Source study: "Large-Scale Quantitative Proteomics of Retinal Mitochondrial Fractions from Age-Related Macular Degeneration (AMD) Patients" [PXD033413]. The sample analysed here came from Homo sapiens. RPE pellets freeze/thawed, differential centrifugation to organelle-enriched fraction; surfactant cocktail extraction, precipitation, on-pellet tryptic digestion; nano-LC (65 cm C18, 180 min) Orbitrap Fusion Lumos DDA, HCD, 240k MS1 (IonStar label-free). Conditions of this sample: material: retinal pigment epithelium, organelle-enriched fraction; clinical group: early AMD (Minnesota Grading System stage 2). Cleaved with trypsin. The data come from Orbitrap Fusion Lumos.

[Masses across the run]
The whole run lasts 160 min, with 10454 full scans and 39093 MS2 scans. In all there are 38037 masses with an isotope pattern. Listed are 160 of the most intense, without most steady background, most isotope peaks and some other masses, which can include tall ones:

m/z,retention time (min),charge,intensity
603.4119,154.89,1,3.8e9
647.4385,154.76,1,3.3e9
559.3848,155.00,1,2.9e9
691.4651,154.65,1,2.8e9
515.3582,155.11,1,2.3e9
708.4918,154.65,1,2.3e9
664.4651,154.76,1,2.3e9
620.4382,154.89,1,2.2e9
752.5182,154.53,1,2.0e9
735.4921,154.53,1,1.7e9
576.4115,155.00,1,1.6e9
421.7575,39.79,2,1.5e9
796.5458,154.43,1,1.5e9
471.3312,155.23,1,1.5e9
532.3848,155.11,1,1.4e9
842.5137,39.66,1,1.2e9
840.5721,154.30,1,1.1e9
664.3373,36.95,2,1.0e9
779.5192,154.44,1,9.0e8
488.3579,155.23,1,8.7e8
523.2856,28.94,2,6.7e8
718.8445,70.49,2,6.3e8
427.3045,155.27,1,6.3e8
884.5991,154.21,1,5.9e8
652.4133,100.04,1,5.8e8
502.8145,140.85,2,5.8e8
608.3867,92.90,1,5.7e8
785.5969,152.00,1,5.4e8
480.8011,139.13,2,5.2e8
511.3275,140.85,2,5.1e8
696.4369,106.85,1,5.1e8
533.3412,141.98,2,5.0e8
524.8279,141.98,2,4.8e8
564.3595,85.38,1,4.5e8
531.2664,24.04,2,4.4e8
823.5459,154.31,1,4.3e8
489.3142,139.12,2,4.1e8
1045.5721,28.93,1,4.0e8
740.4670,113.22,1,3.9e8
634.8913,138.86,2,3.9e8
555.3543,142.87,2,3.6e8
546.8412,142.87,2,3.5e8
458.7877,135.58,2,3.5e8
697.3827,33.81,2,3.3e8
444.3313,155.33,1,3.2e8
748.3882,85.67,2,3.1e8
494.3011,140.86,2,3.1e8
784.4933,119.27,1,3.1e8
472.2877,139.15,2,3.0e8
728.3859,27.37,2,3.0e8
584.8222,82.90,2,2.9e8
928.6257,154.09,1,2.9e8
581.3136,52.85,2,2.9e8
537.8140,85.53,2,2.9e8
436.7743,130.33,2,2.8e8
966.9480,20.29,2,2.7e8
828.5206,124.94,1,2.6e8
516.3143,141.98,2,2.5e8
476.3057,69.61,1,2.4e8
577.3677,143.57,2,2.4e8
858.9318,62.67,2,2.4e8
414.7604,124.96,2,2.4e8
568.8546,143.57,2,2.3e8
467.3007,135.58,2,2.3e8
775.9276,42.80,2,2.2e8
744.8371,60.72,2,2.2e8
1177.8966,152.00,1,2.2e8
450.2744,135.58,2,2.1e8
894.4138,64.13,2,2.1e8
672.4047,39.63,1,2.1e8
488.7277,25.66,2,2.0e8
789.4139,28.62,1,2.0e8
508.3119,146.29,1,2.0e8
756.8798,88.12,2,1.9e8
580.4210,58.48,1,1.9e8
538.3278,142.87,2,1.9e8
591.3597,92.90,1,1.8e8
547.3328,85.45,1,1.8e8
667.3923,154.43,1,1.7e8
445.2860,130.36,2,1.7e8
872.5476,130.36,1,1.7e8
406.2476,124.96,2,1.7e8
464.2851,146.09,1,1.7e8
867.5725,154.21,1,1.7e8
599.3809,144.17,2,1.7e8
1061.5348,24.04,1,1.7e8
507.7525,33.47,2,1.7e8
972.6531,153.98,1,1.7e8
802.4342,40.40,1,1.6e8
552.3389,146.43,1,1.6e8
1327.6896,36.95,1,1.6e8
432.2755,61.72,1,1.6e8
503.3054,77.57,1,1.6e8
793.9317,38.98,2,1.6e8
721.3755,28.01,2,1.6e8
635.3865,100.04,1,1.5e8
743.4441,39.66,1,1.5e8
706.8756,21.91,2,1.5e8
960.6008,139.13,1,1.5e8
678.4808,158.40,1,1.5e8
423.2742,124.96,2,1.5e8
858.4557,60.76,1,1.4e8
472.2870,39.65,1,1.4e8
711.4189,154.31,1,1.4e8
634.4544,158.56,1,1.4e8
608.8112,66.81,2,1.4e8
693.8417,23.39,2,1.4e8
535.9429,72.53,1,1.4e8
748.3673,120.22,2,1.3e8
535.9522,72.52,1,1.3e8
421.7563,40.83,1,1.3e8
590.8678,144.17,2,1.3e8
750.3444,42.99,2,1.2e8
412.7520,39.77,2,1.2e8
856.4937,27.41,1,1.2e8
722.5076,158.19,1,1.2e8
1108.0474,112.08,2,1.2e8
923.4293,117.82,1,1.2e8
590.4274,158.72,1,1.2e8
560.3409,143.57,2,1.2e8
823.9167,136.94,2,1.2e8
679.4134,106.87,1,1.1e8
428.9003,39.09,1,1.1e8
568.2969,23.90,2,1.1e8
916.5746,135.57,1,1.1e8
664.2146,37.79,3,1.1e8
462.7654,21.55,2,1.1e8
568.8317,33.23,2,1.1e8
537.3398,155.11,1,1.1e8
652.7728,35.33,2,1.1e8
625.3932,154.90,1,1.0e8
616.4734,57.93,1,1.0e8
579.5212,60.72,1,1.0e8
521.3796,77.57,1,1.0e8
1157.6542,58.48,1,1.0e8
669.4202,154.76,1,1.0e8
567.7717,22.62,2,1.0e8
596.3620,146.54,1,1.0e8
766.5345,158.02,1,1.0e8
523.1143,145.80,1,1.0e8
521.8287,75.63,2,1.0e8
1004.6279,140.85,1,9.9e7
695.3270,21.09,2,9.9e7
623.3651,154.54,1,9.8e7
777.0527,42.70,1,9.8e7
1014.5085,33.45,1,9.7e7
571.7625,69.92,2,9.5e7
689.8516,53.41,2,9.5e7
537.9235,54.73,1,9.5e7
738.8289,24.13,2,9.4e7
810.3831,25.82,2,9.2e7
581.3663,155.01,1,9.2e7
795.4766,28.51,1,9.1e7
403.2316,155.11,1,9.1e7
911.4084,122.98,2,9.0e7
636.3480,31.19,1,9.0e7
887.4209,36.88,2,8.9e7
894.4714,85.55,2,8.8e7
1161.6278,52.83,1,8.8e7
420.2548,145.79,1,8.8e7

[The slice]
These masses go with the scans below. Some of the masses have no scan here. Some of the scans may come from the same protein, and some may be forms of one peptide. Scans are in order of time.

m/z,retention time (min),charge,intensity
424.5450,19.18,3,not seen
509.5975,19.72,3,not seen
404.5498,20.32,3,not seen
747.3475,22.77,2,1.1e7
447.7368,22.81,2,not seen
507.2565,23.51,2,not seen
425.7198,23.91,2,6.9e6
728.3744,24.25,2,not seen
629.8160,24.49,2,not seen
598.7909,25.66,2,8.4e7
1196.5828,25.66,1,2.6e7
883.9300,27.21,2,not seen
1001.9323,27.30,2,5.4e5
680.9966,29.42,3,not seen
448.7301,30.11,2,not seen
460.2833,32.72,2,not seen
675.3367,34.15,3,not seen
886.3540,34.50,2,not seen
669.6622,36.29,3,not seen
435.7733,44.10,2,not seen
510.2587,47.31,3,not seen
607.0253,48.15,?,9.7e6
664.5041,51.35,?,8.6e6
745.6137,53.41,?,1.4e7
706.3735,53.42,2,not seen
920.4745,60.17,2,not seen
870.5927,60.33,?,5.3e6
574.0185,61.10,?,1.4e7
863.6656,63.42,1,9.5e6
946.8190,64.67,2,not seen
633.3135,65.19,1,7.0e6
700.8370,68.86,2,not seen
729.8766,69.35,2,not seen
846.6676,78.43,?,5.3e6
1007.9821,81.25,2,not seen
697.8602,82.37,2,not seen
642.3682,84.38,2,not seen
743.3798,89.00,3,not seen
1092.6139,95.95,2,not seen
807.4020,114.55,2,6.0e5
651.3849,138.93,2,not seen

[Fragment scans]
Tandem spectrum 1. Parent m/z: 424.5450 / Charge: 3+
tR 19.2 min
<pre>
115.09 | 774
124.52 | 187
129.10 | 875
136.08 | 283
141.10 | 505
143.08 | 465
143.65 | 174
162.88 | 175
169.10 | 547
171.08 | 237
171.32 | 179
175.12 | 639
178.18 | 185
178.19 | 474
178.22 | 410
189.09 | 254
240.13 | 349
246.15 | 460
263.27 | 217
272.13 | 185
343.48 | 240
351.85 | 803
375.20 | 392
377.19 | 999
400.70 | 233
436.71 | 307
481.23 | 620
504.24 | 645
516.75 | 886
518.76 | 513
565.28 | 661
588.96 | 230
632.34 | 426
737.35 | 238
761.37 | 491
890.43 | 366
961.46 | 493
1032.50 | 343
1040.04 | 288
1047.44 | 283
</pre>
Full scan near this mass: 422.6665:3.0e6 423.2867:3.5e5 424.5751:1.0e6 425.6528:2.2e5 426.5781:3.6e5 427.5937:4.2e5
Possible sequences:
  AAPAAEEKEEAR: very strong, 99%
Source protein: Large neutral amino acids transporter small subunit 1 (SLC7A5, Q01650)
Peak identities:
* 377.19 = y10^3
* 516.75 = y9^2
* 115.09 = a2
* 565.28 = y10^2
* 504.24 = y4
* 175.12 = y1
* 481.23 = y8^2
* 169.10 = AP internal
* 141.10 = AP-28 internal
* 961.46 = y8
* 761.37 = y6
* 143.08 = b2
* 246.15 = y2
* 632.34 = y5
* 375.20 = y3
* 890.43 = y7
* 240.13 = b3
* 1032.50 = y9
* 436.71 = y7-18^2

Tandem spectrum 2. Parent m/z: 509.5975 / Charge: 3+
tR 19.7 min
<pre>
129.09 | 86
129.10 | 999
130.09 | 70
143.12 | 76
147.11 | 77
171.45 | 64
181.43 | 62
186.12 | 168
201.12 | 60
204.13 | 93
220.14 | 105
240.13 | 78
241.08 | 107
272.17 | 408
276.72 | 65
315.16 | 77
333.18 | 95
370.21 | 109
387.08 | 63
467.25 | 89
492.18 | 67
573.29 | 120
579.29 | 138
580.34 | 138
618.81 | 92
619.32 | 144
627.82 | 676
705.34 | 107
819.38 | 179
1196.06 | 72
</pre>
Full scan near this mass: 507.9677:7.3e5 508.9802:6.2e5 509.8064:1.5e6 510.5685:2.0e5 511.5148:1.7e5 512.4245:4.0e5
Possible sequences:
  SGKPPLQNN(deam)EKEGK: strong, 85%
  SGKPPLQN(deam)NEKEGK: very weak, 5%
Source protein: ATP-binding cassette sub-family D member 3 (ABCD3, P28288)
Peak identities, taking the likeliest candidate:
* 129.10 = y1-18
* 627.82 = y11^2
* 819.38 = y7
* 186.12 = y2-18
* 579.29 = y10^2
* 580.34 = b6
* 573.29 = y5-17
* 370.21 = b4
* 705.34 = y6
* 333.18 = y3
* 204.13 = y2
* 618.81 = y11-18^2
* 467.25 = b5
* 147.11 = y1
* 315.16 = y3-18
* 130.09 = y1-17

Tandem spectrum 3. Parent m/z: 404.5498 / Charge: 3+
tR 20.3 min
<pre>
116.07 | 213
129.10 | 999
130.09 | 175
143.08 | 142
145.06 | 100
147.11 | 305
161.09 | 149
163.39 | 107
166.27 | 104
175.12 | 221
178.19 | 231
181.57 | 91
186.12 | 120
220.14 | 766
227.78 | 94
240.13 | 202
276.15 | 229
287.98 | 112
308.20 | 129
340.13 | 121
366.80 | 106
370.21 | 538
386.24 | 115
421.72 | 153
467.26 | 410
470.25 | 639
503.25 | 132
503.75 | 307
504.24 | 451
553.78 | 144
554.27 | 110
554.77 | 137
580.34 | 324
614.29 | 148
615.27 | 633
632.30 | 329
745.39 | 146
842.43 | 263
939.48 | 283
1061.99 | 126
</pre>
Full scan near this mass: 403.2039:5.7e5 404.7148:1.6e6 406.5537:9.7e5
Relative to scan 2, this peptide measures about 315.14 Da lighter. Recurring here: scan 2's b4, b5, b6 and y1. Shifted by that mass, divided by the ion's charge: scan 2's y7 to 504.24 (y4 here), y10^2 to 421.72 (y7^2 here), y11^2 to 470.25 (y8^2 here).
Possible sequences:
  SGKPPLQNNEK: very strong, 99%
Source protein: ATP-binding cassette sub-family D member 3 (ABCD3, P28288)
Peak identities:
* 129.10 = y1-18
* 470.25 = y8^2
* 615.27 = y5-17
* 370.21 = b4
* 504.24 = y4
* 467.26 = b5
* 632.30 = y5
* 580.34 = b6
* 147.11 = y1
* 939.48 = y8
* 842.43 = y7
* 276.15 = y2
* 130.09 = y1-17
* 421.72 = y7^2
* 614.29 = y5-18
* 745.39 = y6
* 308.20 = PPL internal
* 186.12 = GK internal
* 145.06 = b2

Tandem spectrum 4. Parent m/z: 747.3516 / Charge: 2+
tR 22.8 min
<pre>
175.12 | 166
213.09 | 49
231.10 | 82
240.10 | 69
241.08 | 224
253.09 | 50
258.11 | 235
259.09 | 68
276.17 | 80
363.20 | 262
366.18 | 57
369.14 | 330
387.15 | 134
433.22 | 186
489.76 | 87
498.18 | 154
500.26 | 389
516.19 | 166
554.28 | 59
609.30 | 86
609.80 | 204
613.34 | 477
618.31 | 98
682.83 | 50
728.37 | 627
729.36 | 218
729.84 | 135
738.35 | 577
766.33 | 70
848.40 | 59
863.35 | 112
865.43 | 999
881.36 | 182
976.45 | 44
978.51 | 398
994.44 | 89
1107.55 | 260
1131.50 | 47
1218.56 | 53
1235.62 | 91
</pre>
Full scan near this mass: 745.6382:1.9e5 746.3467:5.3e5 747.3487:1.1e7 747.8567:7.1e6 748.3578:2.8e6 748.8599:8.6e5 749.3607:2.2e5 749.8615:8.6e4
Possible sequences:
  EEQELHDIHSTR: very strong, 99%
Source protein: Neuronal membrane glycoprotein M6-a (GPM6A, P51674)
Peak identities:
* 865.43 = y7
* 728.37 = y6
* 738.35 = prec-18^2
* 613.34 = y5
* 978.51 = y8
* 500.26 = y4
* 369.14 = b3-18
* 363.20 = y3
* 1107.55 = y9
* 258.11 = EQ internal
* 241.08 = b2-18
* 609.80 = y10-17^2
* 433.22 = y7^2
* 881.36 = b7
* 516.19 = b4
* 175.12 = y1
* 498.18 = b4-18
* 387.15 = b3
* 863.35 = b7-18
* 618.31 = y10^2
* 1235.62 = y10
* 994.44 = b8
* 489.76 = y8^2
* 609.30 = y10-18^2
* 231.10 = a2
* 276.17 = y2
* 766.33 = b6
* 240.10 = EQ-18 internal
* 259.09 = b2
* 554.28 = y9^2
* 848.40 = y7-17
* 366.18 = LHD internal
* 253.09 = HD internal
* 682.83 = y11^2
* 1131.50 = b9

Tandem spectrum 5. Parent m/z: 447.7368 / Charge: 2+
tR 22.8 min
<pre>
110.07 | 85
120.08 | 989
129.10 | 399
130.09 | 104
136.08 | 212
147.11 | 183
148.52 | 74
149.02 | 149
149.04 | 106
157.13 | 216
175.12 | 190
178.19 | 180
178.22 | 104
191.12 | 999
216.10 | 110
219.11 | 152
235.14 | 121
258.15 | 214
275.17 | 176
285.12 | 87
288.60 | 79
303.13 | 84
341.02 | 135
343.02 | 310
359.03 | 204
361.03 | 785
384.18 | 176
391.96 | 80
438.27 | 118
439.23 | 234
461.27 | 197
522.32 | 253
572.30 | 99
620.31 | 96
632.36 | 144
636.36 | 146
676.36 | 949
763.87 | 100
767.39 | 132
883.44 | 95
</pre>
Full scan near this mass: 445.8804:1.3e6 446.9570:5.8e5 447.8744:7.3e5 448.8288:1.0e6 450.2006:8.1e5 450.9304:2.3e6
Possible sequences:
  AFSQSVQK: very strong, 98%
Source protein: ATP-binding cassette sub-family C member 5 (ABCC5, O15440)
Peak identities:
* 191.12 = a2
* 120.08 = imm(F)
* 676.36 = y6
* 129.10 = y1-18
* 439.23 = prec-17^2
* 258.15 = y2-17
* 461.27 = y4
* 147.11 = y1
* 275.17 = y2
* 219.11 = b2
* 216.10 = SQ internal
* 130.09 = y1-17
* 572.30 = y5-17
* 285.12 = SQS-18 internal
* 303.13 = SQS internal

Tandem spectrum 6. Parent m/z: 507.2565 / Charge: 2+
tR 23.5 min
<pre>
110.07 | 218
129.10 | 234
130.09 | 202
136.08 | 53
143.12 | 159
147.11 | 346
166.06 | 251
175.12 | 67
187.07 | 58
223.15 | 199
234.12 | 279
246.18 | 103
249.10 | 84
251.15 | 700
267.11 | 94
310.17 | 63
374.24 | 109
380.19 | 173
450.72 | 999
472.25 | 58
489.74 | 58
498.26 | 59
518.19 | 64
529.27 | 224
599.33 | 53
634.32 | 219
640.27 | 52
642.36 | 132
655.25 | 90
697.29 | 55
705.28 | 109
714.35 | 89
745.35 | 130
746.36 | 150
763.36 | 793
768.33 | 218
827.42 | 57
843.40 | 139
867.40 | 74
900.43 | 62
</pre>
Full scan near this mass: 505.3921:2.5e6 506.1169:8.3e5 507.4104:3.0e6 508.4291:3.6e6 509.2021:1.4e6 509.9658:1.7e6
Possible sequences:
  LHEMEGAVK: very strong, 99%
Source protein: Myosin-11 (MYH11, P35749)
Peak identities:
* 450.72 = y8^2
* 763.36 = y7
* 251.15 = b2
* 147.11 = y1
* 129.10 = y1-18
* 634.32 = y6
* 110.07 = imm(H)
* 768.33 = b7
* 130.09 = y1-17
* 223.15 = a2
* 380.19 = b3
* 745.35 = y7-18
* 374.24 = y4
* 246.18 = y2
* 267.11 = HE internal
* 249.10 = HE-18 internal
* 867.40 = b8
* 900.43 = y8
* 187.07 = EG internal
* 697.29 = b6
* 640.27 = b5

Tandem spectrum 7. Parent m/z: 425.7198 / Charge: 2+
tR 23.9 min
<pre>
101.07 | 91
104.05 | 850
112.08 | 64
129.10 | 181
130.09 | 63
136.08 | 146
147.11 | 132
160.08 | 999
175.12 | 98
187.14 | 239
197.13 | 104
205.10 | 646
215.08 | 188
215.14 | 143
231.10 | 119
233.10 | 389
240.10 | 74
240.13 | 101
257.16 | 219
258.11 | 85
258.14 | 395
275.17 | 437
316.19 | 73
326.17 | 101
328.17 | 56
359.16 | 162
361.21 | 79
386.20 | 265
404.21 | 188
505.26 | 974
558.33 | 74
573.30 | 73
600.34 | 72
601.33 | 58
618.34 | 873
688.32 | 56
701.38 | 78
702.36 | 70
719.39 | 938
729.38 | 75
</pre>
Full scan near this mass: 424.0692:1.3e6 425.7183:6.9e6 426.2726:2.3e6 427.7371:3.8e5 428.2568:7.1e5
Possible sequences:
  MTITEQK: very strong, 99%
Source protein: ATP-binding cassette sub-family D member 3 (ABCD3, P28288)
Peak identities:
* 505.26 = y4
* 719.39 = y6
* 618.34 = y5
* 104.05 = imm(M)
* 205.10 = a2
* 275.17 = y2
* 258.14 = y2-17
* 233.10 = b2
* 386.20 = y3-18
* 187.14 = TI-28 internal
* 257.16 = y2-18
* 404.21 = y3
* 215.08 = b2-18
* 129.10 = y1-18
* 359.16 = TEQ internal
* 215.14 = TI internal
* 147.11 = y1
* 231.10 = TE internal
* 197.13 = TI-18 internal
* 101.07 = imm(Q)
* 258.11 = EQ internal
* 701.38 = y6-18
* 240.10 = EQ-18 internal
* 316.19 = TIT internal
* 600.34 = y5-18
* 702.36 = y6-17
* 130.09 = y1-17
* 328.17 = b3-18

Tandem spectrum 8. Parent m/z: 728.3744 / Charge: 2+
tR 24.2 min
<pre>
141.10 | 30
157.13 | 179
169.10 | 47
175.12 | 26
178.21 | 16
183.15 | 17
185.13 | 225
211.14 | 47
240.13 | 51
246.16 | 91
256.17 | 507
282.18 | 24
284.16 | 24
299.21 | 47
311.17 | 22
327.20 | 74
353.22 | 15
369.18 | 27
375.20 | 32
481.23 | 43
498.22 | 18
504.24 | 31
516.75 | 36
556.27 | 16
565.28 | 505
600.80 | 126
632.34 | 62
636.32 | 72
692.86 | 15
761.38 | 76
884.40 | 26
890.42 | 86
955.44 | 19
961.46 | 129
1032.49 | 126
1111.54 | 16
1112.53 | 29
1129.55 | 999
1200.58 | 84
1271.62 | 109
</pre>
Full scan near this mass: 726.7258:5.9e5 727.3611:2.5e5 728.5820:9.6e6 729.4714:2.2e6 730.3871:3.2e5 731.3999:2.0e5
Against scan 1, the neutral mass is about 184.12 Da heavier. Recurring here: that scan's y5, y6, y7, y8, y8^2, y9, y9^2 and y10^2. Shifted by that mass: that scan's b2 to 327.20 (b4 here).
Possible sequences:
  ALAAPAAEEKEEAR: very strong, 99%
Source protein: Large neutral amino acids transporter small subunit 1 (SLC7A5, Q01650)
Peak identities:
* 1129.55 = y10
* 256.17 = b3
* 565.28 = y10^2
* 185.13 = b2
* 157.13 = a2
* 961.46 = y8
* 600.80 = y11^2
* 1032.49 = y9
* 1271.62 = y12
* 246.16 = y2
* 890.42 = y7
* 1200.58 = y11
* 761.38 = y6
* 327.20 = b4
* 636.32 = y12^2
* 632.34 = y5
* 240.13 = AAP internal
* 299.21 = a4
* 169.10 = AP internal
* 481.23 = y8^2
* 516.75 = y9^2
* 375.20 = y3
* 504.24 = y4
* 141.10 = AP-28 internal
* 1112.53 = y10-17
* 369.18 = PAAE internal
* 175.12 = y1
* 311.17 = AAPA internal
* 498.22 = PAAEE internal
* 556.27 = y10-18^2
* 1111.54 = y10-18
* 353.22 = LAAP internal
* 692.86 = y13^2

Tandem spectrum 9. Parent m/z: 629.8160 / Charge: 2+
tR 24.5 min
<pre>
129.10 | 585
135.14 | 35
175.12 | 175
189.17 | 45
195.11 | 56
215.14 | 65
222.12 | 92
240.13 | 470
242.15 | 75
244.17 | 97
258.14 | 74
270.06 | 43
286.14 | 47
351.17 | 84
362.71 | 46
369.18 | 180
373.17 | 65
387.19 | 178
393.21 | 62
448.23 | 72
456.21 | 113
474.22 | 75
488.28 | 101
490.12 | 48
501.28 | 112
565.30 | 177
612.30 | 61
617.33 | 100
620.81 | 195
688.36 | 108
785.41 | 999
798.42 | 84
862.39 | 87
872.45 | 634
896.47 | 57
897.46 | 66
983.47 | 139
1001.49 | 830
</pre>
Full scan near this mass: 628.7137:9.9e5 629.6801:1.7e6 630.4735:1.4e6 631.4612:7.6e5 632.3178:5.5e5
Possible sequences:
  EKESPAELAER: very strong, 99%
Source protein: Protein EFR3 homolog B (EFR3B, Q9Y2G0)
Peak identities:
* 785.41 = y7
* 1001.49 = y9
* 872.45 = y8
* 240.13 = b2-18
* 620.81 = prec-18^2
* 369.18 = b3-18
* 387.19 = b3
* 565.30 = y10^2
* 175.12 = y1
* 983.47 = y9-18
* 456.21 = b4-18
* 688.36 = y6
* 488.28 = y4
* 617.33 = y5
* 474.22 = b4
* 258.14 = b2
* 393.21 = y7^2
* 286.14 = b5^2

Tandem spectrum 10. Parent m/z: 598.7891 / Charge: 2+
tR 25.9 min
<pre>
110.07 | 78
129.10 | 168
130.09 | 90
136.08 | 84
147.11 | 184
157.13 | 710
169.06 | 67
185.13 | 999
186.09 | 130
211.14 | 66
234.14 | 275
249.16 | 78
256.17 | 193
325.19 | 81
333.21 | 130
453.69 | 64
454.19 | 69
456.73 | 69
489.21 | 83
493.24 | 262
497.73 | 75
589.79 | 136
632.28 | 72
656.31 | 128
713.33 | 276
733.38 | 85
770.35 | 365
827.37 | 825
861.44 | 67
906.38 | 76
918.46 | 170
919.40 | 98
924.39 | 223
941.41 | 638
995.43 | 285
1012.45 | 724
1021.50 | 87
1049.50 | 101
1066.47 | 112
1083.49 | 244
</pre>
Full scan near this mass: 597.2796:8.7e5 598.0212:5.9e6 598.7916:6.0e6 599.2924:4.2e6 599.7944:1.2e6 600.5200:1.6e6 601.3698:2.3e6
Possible sequences:
  LAANGGGYC(cam)VSK: very strong, 99%
Source protein: Retinol dehydrogenase 5 (RDH5, Q92781)
Peak identities:
* 185.13 = b2
* 827.37 = y8
* 1012.45 = y10
* 157.13 = a2
* 941.41 = y9
* 770.35 = y7
* 995.43 = y10-17
* 713.33 = y6
* 234.14 = y2
* 493.24 = y4
* 1083.49 = y11
* 924.39 = y9-17
* 256.17 = b3
* 147.11 = y1
* 129.10 = y1-18
* 186.09 = AN internal
* 333.21 = y3
* 656.31 = y5
* 1066.47 = y11-17
* 130.09 = y1-17
* 136.08 = imm(Y)
* 497.73 = y10-18^2

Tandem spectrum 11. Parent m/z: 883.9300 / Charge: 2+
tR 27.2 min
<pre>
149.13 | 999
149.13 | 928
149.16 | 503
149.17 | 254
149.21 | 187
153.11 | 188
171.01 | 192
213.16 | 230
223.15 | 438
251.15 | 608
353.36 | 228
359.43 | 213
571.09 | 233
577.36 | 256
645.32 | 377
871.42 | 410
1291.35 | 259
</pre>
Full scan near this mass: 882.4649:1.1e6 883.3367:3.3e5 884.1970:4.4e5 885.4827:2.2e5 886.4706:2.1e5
Possible sequences:
  HLSTPSSVSPEPQDSAK: weak, 60%
  another sequence or form: weak, 40%
Source protein: Rho guanine nucleotide exchange factor 12 (ARHGEF12, Q9NZN5), if the peptide is right
Peak identities:
* 251.15 = b2
* 223.15 = a2
* 871.42 = y8
* 645.32 = y6

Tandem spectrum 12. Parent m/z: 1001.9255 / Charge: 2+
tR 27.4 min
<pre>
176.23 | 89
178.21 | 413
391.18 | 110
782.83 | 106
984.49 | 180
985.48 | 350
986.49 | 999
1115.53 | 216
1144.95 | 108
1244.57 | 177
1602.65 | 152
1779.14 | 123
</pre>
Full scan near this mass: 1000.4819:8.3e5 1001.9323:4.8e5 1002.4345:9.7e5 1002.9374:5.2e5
Possible sequences:
  EAAENDEEEPGEATGEAVR: weak, 60%
  another sequence or form: weak, 40%
Source protein: Junctional sarcoplasmic reticulum protein 1 (JSRP1, Q96MG2), if the peptide is right
Peak identities:
* 986.49 = y10
* 1115.53 = y11
* 1244.57 = y12

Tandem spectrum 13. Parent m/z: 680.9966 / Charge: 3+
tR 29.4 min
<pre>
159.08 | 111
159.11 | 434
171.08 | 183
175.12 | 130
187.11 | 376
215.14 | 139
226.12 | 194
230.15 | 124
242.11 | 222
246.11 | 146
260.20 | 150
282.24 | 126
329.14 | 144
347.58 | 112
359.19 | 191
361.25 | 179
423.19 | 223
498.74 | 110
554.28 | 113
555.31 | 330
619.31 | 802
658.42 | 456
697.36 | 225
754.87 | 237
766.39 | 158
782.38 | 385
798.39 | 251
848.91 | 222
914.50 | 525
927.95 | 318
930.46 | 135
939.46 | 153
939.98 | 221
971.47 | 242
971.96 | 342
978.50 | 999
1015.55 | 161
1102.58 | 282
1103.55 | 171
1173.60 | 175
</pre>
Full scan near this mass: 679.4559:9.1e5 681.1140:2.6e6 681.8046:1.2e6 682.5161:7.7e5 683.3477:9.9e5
Possible sequences:
  VSGTTSN(deam)GETKPVYPVM(ox)EK: very strong, 98%
Source protein: Sodium- and chloride-dependent GABA transporter 2 (SLC6A13, Q9NSD5)
Peak identities:
* 978.50 = y8
* 619.31 = y5
* 914.50 = y8-64
* 159.11 = a2
* 782.38 = y6
* 187.11 = b2
* 555.31 = y5-64
* 927.95 = y17^2
* 798.39 = y14^2
* 754.87 = y13^2
* 697.36 = y12^2
* 423.19 = y3
* 848.91 = y15^2
* 226.12 = b3-18
* 359.19 = y3-64
* 766.39 = y14-64^2
* 246.11 = SGT internal
* 230.15 = TK internal
* 159.08 = GT internal

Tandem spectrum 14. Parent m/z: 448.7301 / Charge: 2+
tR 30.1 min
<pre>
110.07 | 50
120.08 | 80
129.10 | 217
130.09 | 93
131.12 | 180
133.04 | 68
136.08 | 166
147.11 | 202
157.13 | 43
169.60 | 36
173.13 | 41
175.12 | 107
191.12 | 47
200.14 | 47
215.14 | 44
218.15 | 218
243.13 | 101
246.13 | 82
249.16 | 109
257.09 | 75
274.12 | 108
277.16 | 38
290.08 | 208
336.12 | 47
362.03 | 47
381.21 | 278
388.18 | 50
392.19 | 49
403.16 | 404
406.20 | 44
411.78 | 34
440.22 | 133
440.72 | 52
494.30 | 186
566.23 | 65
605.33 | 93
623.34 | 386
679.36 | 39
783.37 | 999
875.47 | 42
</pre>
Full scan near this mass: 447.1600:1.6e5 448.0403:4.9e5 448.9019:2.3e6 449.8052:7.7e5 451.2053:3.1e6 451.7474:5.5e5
Possible sequences:
  LC(cam)ELYAK: weak, 50%
  IC(cam)ELYAK: weak, 50%
Source protein: Amine oxidase [flavin-containing] B (MAOB, P27338) (or a close relative)
Peak identities, taking the likeliest candidate:
* 783.37 = y6
* 403.16 = b3
* 623.34 = y5
* 381.21 = y3
* 218.15 = y2
* 129.10 = y1-18
* 290.08 = C(cam)E internal
* 147.11 = y1
* 494.30 = y4
* 136.08 = imm(Y)
* 249.16 = LY-28 internal
* 274.12 = b2
* 243.13 = EL internal
* 605.33 = y5-18
* 130.09 = y1-17
* 246.13 = a2
* 133.04 = imm(C(cam))
* 566.23 = C(cam)ELY internal
* 388.18 = ELY-18 internal
* 392.19 = y6^2
* 200.14 = y2-18
* 406.20 = ELY internal
* 215.14 = EL-28 internal
* 277.16 = LY internal

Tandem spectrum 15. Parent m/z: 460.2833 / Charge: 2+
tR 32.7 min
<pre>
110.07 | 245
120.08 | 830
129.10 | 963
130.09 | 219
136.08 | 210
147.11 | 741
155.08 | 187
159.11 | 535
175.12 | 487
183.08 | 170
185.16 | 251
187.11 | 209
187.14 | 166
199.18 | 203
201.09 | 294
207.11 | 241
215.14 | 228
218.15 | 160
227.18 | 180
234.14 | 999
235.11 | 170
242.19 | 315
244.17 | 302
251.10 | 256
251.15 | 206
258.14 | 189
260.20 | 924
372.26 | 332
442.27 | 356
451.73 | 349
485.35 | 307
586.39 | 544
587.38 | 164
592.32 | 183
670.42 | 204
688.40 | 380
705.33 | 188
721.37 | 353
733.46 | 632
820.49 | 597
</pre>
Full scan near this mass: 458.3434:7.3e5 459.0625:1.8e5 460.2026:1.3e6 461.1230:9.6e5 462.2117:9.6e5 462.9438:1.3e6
Possible sequences:
  VSFTIKPK: very strong, 99%
Source protein: ATP-binding cassette sub-family C member 5 (ABCC5, O15440)
Peak identities:
* 129.10 = y1-18
* 120.08 = imm(F)
* 147.11 = y1
* 733.46 = y6
* 820.49 = y7
* 586.39 = y5
* 159.11 = a2
* 372.26 = y3
* 485.35 = y4
* 244.17 = y2
* 130.09 = y1-17
* 187.11 = b2

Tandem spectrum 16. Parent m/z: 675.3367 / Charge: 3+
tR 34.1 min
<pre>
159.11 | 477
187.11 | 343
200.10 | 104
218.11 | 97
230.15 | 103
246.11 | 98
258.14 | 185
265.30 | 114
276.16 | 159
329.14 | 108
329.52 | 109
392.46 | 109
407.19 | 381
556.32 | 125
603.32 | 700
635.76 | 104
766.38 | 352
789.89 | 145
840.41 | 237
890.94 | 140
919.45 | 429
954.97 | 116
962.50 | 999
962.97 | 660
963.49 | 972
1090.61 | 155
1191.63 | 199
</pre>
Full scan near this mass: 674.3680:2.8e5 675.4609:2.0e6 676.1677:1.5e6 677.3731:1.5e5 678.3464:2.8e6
Compared with scan 13, this peptide measures about 16.98 Da lighter. Shared peaks include scan 13's b2. Shifted by that mass, divided by the ion's charge: scan 13's y14^2 to 789.89, y15^2 to 840.41, y17^2 to 919.45.
Possible sequences:
  VSGTTSNGETKPVYPVMEK: very strong, 99%
Source protein: Sodium- and chloride-dependent GABA transporter 2 (SLC6A13, Q9NSD5)
Peak identities:
* 962.50 = y8
* 603.32 = y5
* 962.97 = y18^2
* 159.11 = a2
* 919.45 = y17^2
* 407.19 = y3
* 766.38 = y6
* 187.11 = b2
* 840.41 = y15^2
* 1191.63 = y10
* 258.14 = y2-18
* 276.16 = y2
* 1090.61 = y9
* 789.89 = y14^2
* 890.94 = y16^2
* 556.32 = PVYPV internal
* 230.15 = TK internal
* 246.11 = SGT internal

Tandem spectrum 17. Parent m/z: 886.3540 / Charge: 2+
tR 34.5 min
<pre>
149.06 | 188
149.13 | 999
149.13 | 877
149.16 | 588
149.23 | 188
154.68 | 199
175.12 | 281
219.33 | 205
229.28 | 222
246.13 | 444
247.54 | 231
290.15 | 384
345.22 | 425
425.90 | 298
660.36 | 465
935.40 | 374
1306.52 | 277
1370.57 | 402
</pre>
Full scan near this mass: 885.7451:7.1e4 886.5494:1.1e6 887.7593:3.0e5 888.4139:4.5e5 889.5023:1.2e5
Possible sequences:
  C(cam)LQC(cam)QM(ox)C(cam)DPAM(ox)GLR: strong, 90%
Source protein: Tumor necrosis factor receptor superfamily member 14 (TNFRSF14, Q92956)
Peak identities:
* 660.36 = y6
* 246.13 = a2
* 345.22 = y3
* 935.40 = y8
* 175.12 = y1

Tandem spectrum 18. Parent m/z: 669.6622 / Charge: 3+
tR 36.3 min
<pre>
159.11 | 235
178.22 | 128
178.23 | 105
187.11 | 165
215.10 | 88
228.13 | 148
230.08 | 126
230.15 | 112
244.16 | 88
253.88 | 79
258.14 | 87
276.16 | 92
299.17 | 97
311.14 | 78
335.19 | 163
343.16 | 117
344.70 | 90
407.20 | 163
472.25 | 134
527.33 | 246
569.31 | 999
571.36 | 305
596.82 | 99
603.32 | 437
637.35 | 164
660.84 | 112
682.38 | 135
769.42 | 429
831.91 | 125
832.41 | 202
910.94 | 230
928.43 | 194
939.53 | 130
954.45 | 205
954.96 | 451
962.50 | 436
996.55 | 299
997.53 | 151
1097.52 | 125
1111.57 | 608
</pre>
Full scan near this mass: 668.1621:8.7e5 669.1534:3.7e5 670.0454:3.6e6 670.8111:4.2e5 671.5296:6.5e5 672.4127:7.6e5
Possible sequences:
  VSGTTSN(-nh3)GETKPVYPVMEK: very weak, 35%
  another sequence or form: moderate, 65%
Source protein: Sodium- and chloride-dependent GABA transporter 2 (SLC6A13, Q9NSD5), if the peptide is right
Peak identities:
* 954.96 = y18^2 isotope
* 603.32 = y5
* 962.50 = y8
* 159.11 = a2
* 910.94 = y17^2
* 954.45 = y18^2
* 832.41 = y15^2 isotope
* 187.11 = b2
* 407.20 = y3
* 831.91 = y15^2
* 660.84 = y11^2
* 276.16 = y2
* 258.14 = y2-18

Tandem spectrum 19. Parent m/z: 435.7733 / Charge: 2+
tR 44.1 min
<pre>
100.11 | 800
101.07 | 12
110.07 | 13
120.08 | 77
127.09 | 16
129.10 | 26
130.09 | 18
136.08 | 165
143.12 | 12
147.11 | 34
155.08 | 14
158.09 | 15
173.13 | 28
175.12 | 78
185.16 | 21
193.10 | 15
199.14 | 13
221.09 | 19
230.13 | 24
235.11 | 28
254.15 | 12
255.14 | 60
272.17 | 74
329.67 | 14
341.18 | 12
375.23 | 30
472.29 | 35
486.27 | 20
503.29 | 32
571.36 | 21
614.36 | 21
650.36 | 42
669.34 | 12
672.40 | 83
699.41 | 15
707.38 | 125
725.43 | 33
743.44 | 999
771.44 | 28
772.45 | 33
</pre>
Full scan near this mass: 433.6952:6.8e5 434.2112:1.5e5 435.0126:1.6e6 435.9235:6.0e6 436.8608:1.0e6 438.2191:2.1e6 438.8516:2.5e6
Possible sequences:
  TLLAPLSR: weak, 60%
  another sequence or form: weak, 40%
Source protein: Iron-sulfur cluster co-chaperone protein HscB (HSCB, Q8IWL3), if the peptide is right
Peak identities:
* 175.12 = y1
* 272.17 = y5^2
* 472.29 = y4
* 375.23 = y3
* 158.09 = y1-17

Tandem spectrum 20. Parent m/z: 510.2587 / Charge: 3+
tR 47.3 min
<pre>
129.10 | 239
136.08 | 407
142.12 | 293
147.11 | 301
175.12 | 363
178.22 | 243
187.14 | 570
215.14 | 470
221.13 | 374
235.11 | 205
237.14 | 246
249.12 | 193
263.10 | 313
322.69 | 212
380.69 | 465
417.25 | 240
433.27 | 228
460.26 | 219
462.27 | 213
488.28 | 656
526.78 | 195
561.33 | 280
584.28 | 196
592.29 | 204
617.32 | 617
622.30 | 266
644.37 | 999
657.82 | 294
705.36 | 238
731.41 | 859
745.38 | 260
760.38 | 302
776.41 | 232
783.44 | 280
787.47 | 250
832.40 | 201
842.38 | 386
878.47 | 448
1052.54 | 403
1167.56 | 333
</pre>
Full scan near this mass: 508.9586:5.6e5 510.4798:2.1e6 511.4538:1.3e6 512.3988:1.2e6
Possible sequences:
  LTFDSSFSPNTGKK: very strong, 99%
Source protein: Non-selective voltage-gated ion channel VDAC1 (VDAC1, P21796)
Peak identities:
* 644.37 = y6
* 731.41 = y7
* 187.14 = a2
* 215.14 = b2
* 878.47 = y8
* 1052.54 = y10
* 221.13 = TF-28 internal
* 1167.56 = y11
* 263.10 = FD internal
* 147.11 = y1
* 657.82 = y12^2
* 129.10 = y1-18
* 433.27 = y4
* 322.69 = y6^2
* 235.11 = SF internal
* 584.28 = y11^2
* 526.78 = y10^2
* 249.12 = TF internal

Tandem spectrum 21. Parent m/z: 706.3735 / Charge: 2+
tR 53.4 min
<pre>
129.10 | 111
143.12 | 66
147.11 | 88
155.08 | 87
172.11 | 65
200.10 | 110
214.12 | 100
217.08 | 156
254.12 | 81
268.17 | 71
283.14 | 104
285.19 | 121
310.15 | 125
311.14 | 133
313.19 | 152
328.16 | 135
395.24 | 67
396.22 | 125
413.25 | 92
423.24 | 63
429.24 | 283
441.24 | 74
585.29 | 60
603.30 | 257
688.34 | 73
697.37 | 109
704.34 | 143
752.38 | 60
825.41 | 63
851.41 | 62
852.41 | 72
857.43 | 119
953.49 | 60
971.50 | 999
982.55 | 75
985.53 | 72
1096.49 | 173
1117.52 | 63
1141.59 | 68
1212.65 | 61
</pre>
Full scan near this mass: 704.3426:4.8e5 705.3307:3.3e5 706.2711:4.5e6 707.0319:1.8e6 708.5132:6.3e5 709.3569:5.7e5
Possible sequences:
  QAAGIPGITPTEEK: very strong, 99%
Source protein: Cytochrome P450 20A1 (CYP20A1, Q6UW02)
Peak identities:
* 971.50 = y9
* 603.30 = y5
* 313.19 = AAGI internal
* 704.34 = y6
* 328.16 = b4
* 311.14 = b4-17
* 310.15 = b4-18
* 857.43 = y8-17
* 129.10 = y1-18
* 200.10 = b2
* 697.37 = prec-18^2
* 413.25 = a5
* 147.11 = y1
* 155.08 = PG internal
* 254.12 = b3-17
* 441.24 = b5
* 268.17 = GIP internal
* 1141.59 = y11
* 172.11 = a2
* 423.24 = b5-18
* 1212.65 = y12
* 953.49 = y9-18
* 585.29 = y5-18

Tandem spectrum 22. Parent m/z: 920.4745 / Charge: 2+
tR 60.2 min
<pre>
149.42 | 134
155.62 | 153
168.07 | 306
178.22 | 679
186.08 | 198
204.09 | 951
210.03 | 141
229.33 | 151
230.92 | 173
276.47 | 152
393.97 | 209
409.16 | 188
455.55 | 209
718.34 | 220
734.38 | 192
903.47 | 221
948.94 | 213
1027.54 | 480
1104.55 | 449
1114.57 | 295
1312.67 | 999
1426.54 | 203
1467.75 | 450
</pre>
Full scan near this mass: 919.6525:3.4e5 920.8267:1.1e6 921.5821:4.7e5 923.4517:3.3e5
Possible sequences:
  VSVSPGQASPLVTPEESR: weak, 60%
  another sequence or form: weak, 40%
Source protein: tRNA pseudouridine synthase-like 1 (PUSL1, Q8N0Z8), if the peptide is right
Peak identities:
* 1027.54 = y9
* 1467.75 = y14
* 1114.57 = y10
* 718.34 = y6
* 734.38 = y14^2

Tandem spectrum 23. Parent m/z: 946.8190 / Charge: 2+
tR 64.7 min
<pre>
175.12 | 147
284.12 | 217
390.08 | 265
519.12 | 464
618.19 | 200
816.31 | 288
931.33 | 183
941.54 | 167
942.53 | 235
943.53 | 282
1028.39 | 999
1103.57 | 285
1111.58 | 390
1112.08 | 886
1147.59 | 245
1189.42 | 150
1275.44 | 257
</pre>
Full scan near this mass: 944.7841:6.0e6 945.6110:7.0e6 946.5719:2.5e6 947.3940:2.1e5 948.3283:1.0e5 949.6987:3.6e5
Possible sequences:
  C(pyrocam)DMEVSC(cam)PDGYTC(cam)C(cam)R: moderate, 70%
  another sequence or form: very weak, 30%
Source protein: Progranulin (GRN, P28799), if the peptide is right
Peak identities:
* 1028.39 = y8
* 519.12 = b4
* 816.31 = y6
* 390.08 = b3
* 1275.44 = y10
* 618.19 = b5
* 931.33 = y7
* 175.12 = y1

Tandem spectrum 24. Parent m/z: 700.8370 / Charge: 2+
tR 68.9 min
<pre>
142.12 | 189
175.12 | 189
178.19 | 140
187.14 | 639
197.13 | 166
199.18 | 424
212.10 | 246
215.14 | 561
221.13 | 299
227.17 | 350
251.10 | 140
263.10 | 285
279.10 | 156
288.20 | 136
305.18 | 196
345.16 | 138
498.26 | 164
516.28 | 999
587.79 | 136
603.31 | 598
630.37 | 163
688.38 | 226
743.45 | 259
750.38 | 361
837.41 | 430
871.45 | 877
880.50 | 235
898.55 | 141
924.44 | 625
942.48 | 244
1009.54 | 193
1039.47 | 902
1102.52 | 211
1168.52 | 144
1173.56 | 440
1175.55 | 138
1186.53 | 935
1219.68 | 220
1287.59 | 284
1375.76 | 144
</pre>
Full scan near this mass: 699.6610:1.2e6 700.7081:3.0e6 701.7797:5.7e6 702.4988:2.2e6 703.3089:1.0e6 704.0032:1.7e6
Against scan 20, this peptide measures about 128.09 Da lighter. Recurring here: scan 20's b2. Shifted by that mass: that scan's y4 to 305.18 (y3 here), y6 to 516.28 (y5 here), y7 to 603.31 (y6 here), y8 to 750.38 (y7 here), y10 to 924.44 (y9 here).
Possible sequences:
  LTFDSSFSPNTGK: very strong, 99%
Source protein: Non-selective voltage-gated ion channel VDAC1 (VDAC1, P21796)
Peak identities:
* 516.28 = y5
* 1186.53 = y11
* 1039.47 = y10
* 187.14 = a2
* 924.44 = y9
* 603.31 = y6
* 215.14 = b2
* 837.41 = y8
* 750.38 = y7
* 263.10 = FD internal
* 1287.59 = y12
* 212.10 = PN internal
* 305.18 = y3
* 197.13 = b2-18
* 1168.52 = y11-18

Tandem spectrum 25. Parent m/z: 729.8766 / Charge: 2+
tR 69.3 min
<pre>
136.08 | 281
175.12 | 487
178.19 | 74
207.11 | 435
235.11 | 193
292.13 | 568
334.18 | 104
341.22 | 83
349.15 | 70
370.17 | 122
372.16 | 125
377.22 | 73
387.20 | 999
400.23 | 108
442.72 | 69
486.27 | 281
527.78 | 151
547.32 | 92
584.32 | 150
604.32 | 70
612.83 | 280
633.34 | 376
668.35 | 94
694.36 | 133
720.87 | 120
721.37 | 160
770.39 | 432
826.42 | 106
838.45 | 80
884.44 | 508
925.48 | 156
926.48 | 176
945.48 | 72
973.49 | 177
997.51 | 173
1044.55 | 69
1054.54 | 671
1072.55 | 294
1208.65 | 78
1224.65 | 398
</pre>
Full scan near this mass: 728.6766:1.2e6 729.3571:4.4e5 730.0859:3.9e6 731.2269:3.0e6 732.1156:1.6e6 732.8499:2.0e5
Possible sequences:
  GSFGLHAQPEFLR: strong, 90%
Source protein: Membrane-associated phosphatidylinositol transfer protein 3 (PITPNM3, Q9BZ71)
Peak identities:
* 292.13 = b3
* 175.12 = y1
* 997.51 = y8
* 721.37 = prec-17^2
* 584.32 = y10^2
* 720.87 = prec-18^2
* 349.15 = b4

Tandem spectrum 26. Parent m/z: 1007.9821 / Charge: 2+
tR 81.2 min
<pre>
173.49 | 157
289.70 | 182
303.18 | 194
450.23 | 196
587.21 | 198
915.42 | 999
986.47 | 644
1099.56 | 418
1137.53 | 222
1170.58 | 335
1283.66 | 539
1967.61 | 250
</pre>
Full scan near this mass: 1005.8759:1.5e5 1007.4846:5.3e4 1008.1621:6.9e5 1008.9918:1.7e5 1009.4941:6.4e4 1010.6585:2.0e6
Possible sequences:
  GSGDVC(cam)GVLALAPGTNAGDGAR: strong, 90%
Source protein: Probable N-acetyltransferase 14 (NAT14, Q8WUY8)
Peak identities:
* 915.42 = y10
* 986.47 = y11
* 1283.66 = y14
* 1099.56 = y12
* 1170.58 = y13
* 303.18 = y3

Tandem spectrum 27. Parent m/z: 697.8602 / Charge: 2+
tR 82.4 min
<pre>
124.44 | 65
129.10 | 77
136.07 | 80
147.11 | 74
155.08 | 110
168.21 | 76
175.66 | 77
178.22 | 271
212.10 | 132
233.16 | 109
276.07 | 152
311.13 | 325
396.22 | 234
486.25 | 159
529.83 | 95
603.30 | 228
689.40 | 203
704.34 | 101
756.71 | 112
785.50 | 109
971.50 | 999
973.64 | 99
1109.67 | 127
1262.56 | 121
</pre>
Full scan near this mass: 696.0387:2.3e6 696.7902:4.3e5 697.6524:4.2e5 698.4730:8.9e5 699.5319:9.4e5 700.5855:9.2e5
Relative to scan 21, this peptide measures about 17.03 Da lighter. Recurring here: that scan's y1, y5, y6 and y9. Shifted by that mass: that scan's b4 to 311.13.
Possible sequences:
  (pyro)-QAAGIPGITPTEEK: strong, 90%
Source protein: Cytochrome P450 20A1 (CYP20A1, Q6UW02)
Peak identities:
* 971.50 = y9
* 311.13 = b4
* 603.30 = y5
* 486.25 = y9^2
* 155.08 = a2
* 704.34 = y6
* 129.10 = y1-18
* 147.11 = y1

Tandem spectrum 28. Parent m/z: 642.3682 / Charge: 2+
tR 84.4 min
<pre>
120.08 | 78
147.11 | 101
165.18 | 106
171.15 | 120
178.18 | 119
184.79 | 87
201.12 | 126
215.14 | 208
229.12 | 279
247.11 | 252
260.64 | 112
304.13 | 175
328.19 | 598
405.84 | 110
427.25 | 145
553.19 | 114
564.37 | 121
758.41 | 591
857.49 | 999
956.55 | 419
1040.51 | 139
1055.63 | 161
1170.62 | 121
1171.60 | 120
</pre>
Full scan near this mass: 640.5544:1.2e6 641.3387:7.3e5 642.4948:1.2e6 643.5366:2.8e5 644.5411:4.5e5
Possible sequences:
  LDVKKNPVQDK: strong, 90%
Source protein: Intermembrane lipid transfer protein VPS13C (VPS13C, Q709C8)
Peak identities:
* 328.19 = b3
* 956.55 = y8
* 229.12 = b2
* 1055.63 = y9
* 201.12 = a2
* 147.11 = y1

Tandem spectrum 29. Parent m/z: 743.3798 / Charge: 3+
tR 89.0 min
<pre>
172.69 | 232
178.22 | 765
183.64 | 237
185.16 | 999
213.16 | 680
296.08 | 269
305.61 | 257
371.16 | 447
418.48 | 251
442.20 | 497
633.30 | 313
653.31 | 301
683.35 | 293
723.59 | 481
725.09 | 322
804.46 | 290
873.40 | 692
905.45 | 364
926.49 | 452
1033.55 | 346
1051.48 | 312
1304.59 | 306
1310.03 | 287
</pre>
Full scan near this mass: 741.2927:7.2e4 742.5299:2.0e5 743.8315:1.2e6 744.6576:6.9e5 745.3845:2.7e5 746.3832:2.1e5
Possible sequences: no peptide assigned

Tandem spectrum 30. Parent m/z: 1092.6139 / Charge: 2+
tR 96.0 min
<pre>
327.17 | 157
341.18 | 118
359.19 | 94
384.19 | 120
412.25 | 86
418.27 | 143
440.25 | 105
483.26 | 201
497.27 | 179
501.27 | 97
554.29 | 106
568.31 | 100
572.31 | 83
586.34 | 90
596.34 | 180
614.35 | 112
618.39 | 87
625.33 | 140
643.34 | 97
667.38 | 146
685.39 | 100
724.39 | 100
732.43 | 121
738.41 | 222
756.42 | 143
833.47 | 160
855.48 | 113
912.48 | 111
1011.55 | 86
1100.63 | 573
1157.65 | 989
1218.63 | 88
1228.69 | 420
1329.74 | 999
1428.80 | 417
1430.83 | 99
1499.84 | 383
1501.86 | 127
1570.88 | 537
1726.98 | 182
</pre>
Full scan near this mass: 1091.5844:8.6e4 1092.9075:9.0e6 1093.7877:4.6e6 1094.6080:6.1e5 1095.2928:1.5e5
Possible sequences:
  LSGTVGVAAVTAGPGLTNTVTAVK: very strong, 99%
Source protein: 2-hydroxyacyl-CoA lyase 2 (ILVBL, A1L0T0)
Peak identities:
* 1329.74 = y14
* 1157.65 = y12
* 1100.63 = y11
* 1570.88 = y17
* 1228.69 = y13
* 1428.80 = y15
* 1499.84 = y16
* 738.41 = b9-18
* 483.26 = PGLTN internal
* 1726.98 = y19
* 596.34 = b7-18
* 497.27 = b6-18
* 833.47 = y8
* 327.17 = TAGP internal
* 667.38 = b8-18
* 418.27 = y4
* 756.42 = b9
* 732.43 = y7
* 341.18 = b4-18
* 614.35 = b7
* 440.25 = b5-18
* 685.39 = b8
* 359.19 = b4
* 618.39 = y6

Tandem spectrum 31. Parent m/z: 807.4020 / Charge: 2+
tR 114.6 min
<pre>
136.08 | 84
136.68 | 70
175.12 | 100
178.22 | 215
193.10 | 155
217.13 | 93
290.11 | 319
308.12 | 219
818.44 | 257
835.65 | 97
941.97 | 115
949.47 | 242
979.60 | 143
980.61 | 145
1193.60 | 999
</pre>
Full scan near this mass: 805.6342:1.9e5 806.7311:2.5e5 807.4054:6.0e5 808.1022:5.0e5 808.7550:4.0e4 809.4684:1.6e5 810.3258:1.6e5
Possible sequences:
  GYSIPFMGSDVSVVR: strong, 90%
Source protein: Saccharopine dehydrogenase-like oxidoreductase (SCCPDH, Q8NBX0)
Peak identities:
* 1193.60 = y11
* 290.11 = b3-18
* 818.44 = y8
* 949.47 = y9
* 308.12 = b3
* 193.10 = a2
* 175.12 = y1
* 136.08 = imm(Y)

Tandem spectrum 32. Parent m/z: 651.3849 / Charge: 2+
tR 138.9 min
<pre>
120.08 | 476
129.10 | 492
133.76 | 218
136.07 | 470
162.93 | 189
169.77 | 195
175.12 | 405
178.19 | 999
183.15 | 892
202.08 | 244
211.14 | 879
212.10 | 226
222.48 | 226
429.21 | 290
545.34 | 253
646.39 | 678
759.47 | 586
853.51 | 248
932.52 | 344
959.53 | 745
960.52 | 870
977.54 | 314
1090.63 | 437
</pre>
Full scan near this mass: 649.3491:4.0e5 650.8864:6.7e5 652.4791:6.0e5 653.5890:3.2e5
Possible sequences: no peptide assigned

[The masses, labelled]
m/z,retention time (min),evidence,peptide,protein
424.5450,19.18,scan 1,AAPAAEEKEEAR,SLC7A5
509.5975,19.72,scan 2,SGKPPLQNN(deam)EKEGK (site uncertain),ABCD3
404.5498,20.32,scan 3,SGKPPLQNNEK,ABCD3
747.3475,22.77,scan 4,EEQELHDIHSTR,GPM6A
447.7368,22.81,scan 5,AFSQSVQK,ABCC5
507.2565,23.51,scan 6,LHEMEGAVK,MYH11
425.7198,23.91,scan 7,MTITEQK,ABCD3
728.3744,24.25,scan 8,ALAAPAAEEKEEAR,SLC7A5
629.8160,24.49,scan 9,EKESPAELAER,EFR3B
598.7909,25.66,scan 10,LAANGGGYC(cam)VSK,RDH5
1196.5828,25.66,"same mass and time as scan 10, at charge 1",LAANGGGYC(cam)VSK,RDH5
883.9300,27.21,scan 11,HLSTPSSVSPEPQDSAK (uncertain),"ARHGEF12, if the peptide is right"
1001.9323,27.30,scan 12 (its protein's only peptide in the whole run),EAAENDEEEPGEATGEAVR (uncertain),"JSRP1, if the peptide is right (rests on one peptide)"
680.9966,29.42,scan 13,VSGTTSN(deam)GETKPVYPVM(ox)EK,SLC6A13
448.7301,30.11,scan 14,LC(cam)ELYAK (I or L uncertain),MAOB (or a close relative)
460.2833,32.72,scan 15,VSFTIKPK,ABCC5
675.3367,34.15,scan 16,VSGTTSNGETKPVYPVMEK,SLC6A13
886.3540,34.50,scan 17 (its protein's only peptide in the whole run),C(cam)LQC(cam)QM(ox)C(cam)DPAM(ox)GLR,TNFRSF14 (rests on one peptide)
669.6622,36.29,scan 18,VSGTTSN(-nh3)GETKPVYPVMEK (only a guess),"SLC6A13, if the peptide is right"
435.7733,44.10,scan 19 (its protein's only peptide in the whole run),TLLAPLSR (uncertain),"HSCB, if the peptide is right (rests on one peptide)"
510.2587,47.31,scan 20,LTFDSSFSPNTGKK,VDAC1
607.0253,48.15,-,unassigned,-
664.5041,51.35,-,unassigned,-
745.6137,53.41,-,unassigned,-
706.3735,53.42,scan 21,QAAGIPGITPTEEK,CYP20A1
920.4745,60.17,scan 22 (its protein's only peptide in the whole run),VSVSPGQASPLVTPEESR (uncertain),"PUSL1, if the peptide is right (rests on one peptide)"
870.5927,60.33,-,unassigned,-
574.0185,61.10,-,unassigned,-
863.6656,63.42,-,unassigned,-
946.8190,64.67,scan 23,C(pyrocam)DMEVSC(cam)PDGYTC(cam)C(cam)R (uncertain),"GRN, if the peptide is right"
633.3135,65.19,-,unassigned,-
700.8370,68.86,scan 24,LTFDSSFSPNTGK,VDAC1
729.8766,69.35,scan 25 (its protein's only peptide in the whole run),GSFGLHAQPEFLR,PITPNM3 (rests on one peptide)
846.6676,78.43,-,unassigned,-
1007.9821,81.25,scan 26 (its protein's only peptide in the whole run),GSGDVC(cam)GVLALAPGTNAGDGAR,NAT14 (rests on one peptide)
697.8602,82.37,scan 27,(pyro)-QAAGIPGITPTEEK,CYP20A1
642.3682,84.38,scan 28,LDVKKNPVQDK,VPS13C
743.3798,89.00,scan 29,unassigned,-
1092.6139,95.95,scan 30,LSGTVGVAAVTAGPGLTNTVTAVK,ILVBL
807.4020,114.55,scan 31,GYSIPFMGSDVSVVR,SCCPDH
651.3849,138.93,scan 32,unassigned,-

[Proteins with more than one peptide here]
- Scans 1 and 8: 2 peptides of Large neutral amino acids transporter small subunit 1 (SLC7A5, Q01650). These scans cover residues 10-23 of its 507 residues.
- Scans 2, 3 and 7: 3 peptides of ATP-binding cassette sub-family D member 3 (ABCD3, P28288). These scans cover residues 40-53 and 254-260 of its 659 residues.
- Scans 5 and 15: 2 peptides of ATP-binding cassette sub-family C member 5 (ABCC5, O15440). These scans cover residues 376-383 and 1213-1220 of its 1437 residues.
- Scans 20 and 24: 2 peptides of Non-selective voltage-gated ion channel VDAC1 (VDAC1, P21796). These scans cover residues 97-110 of its 283 residues.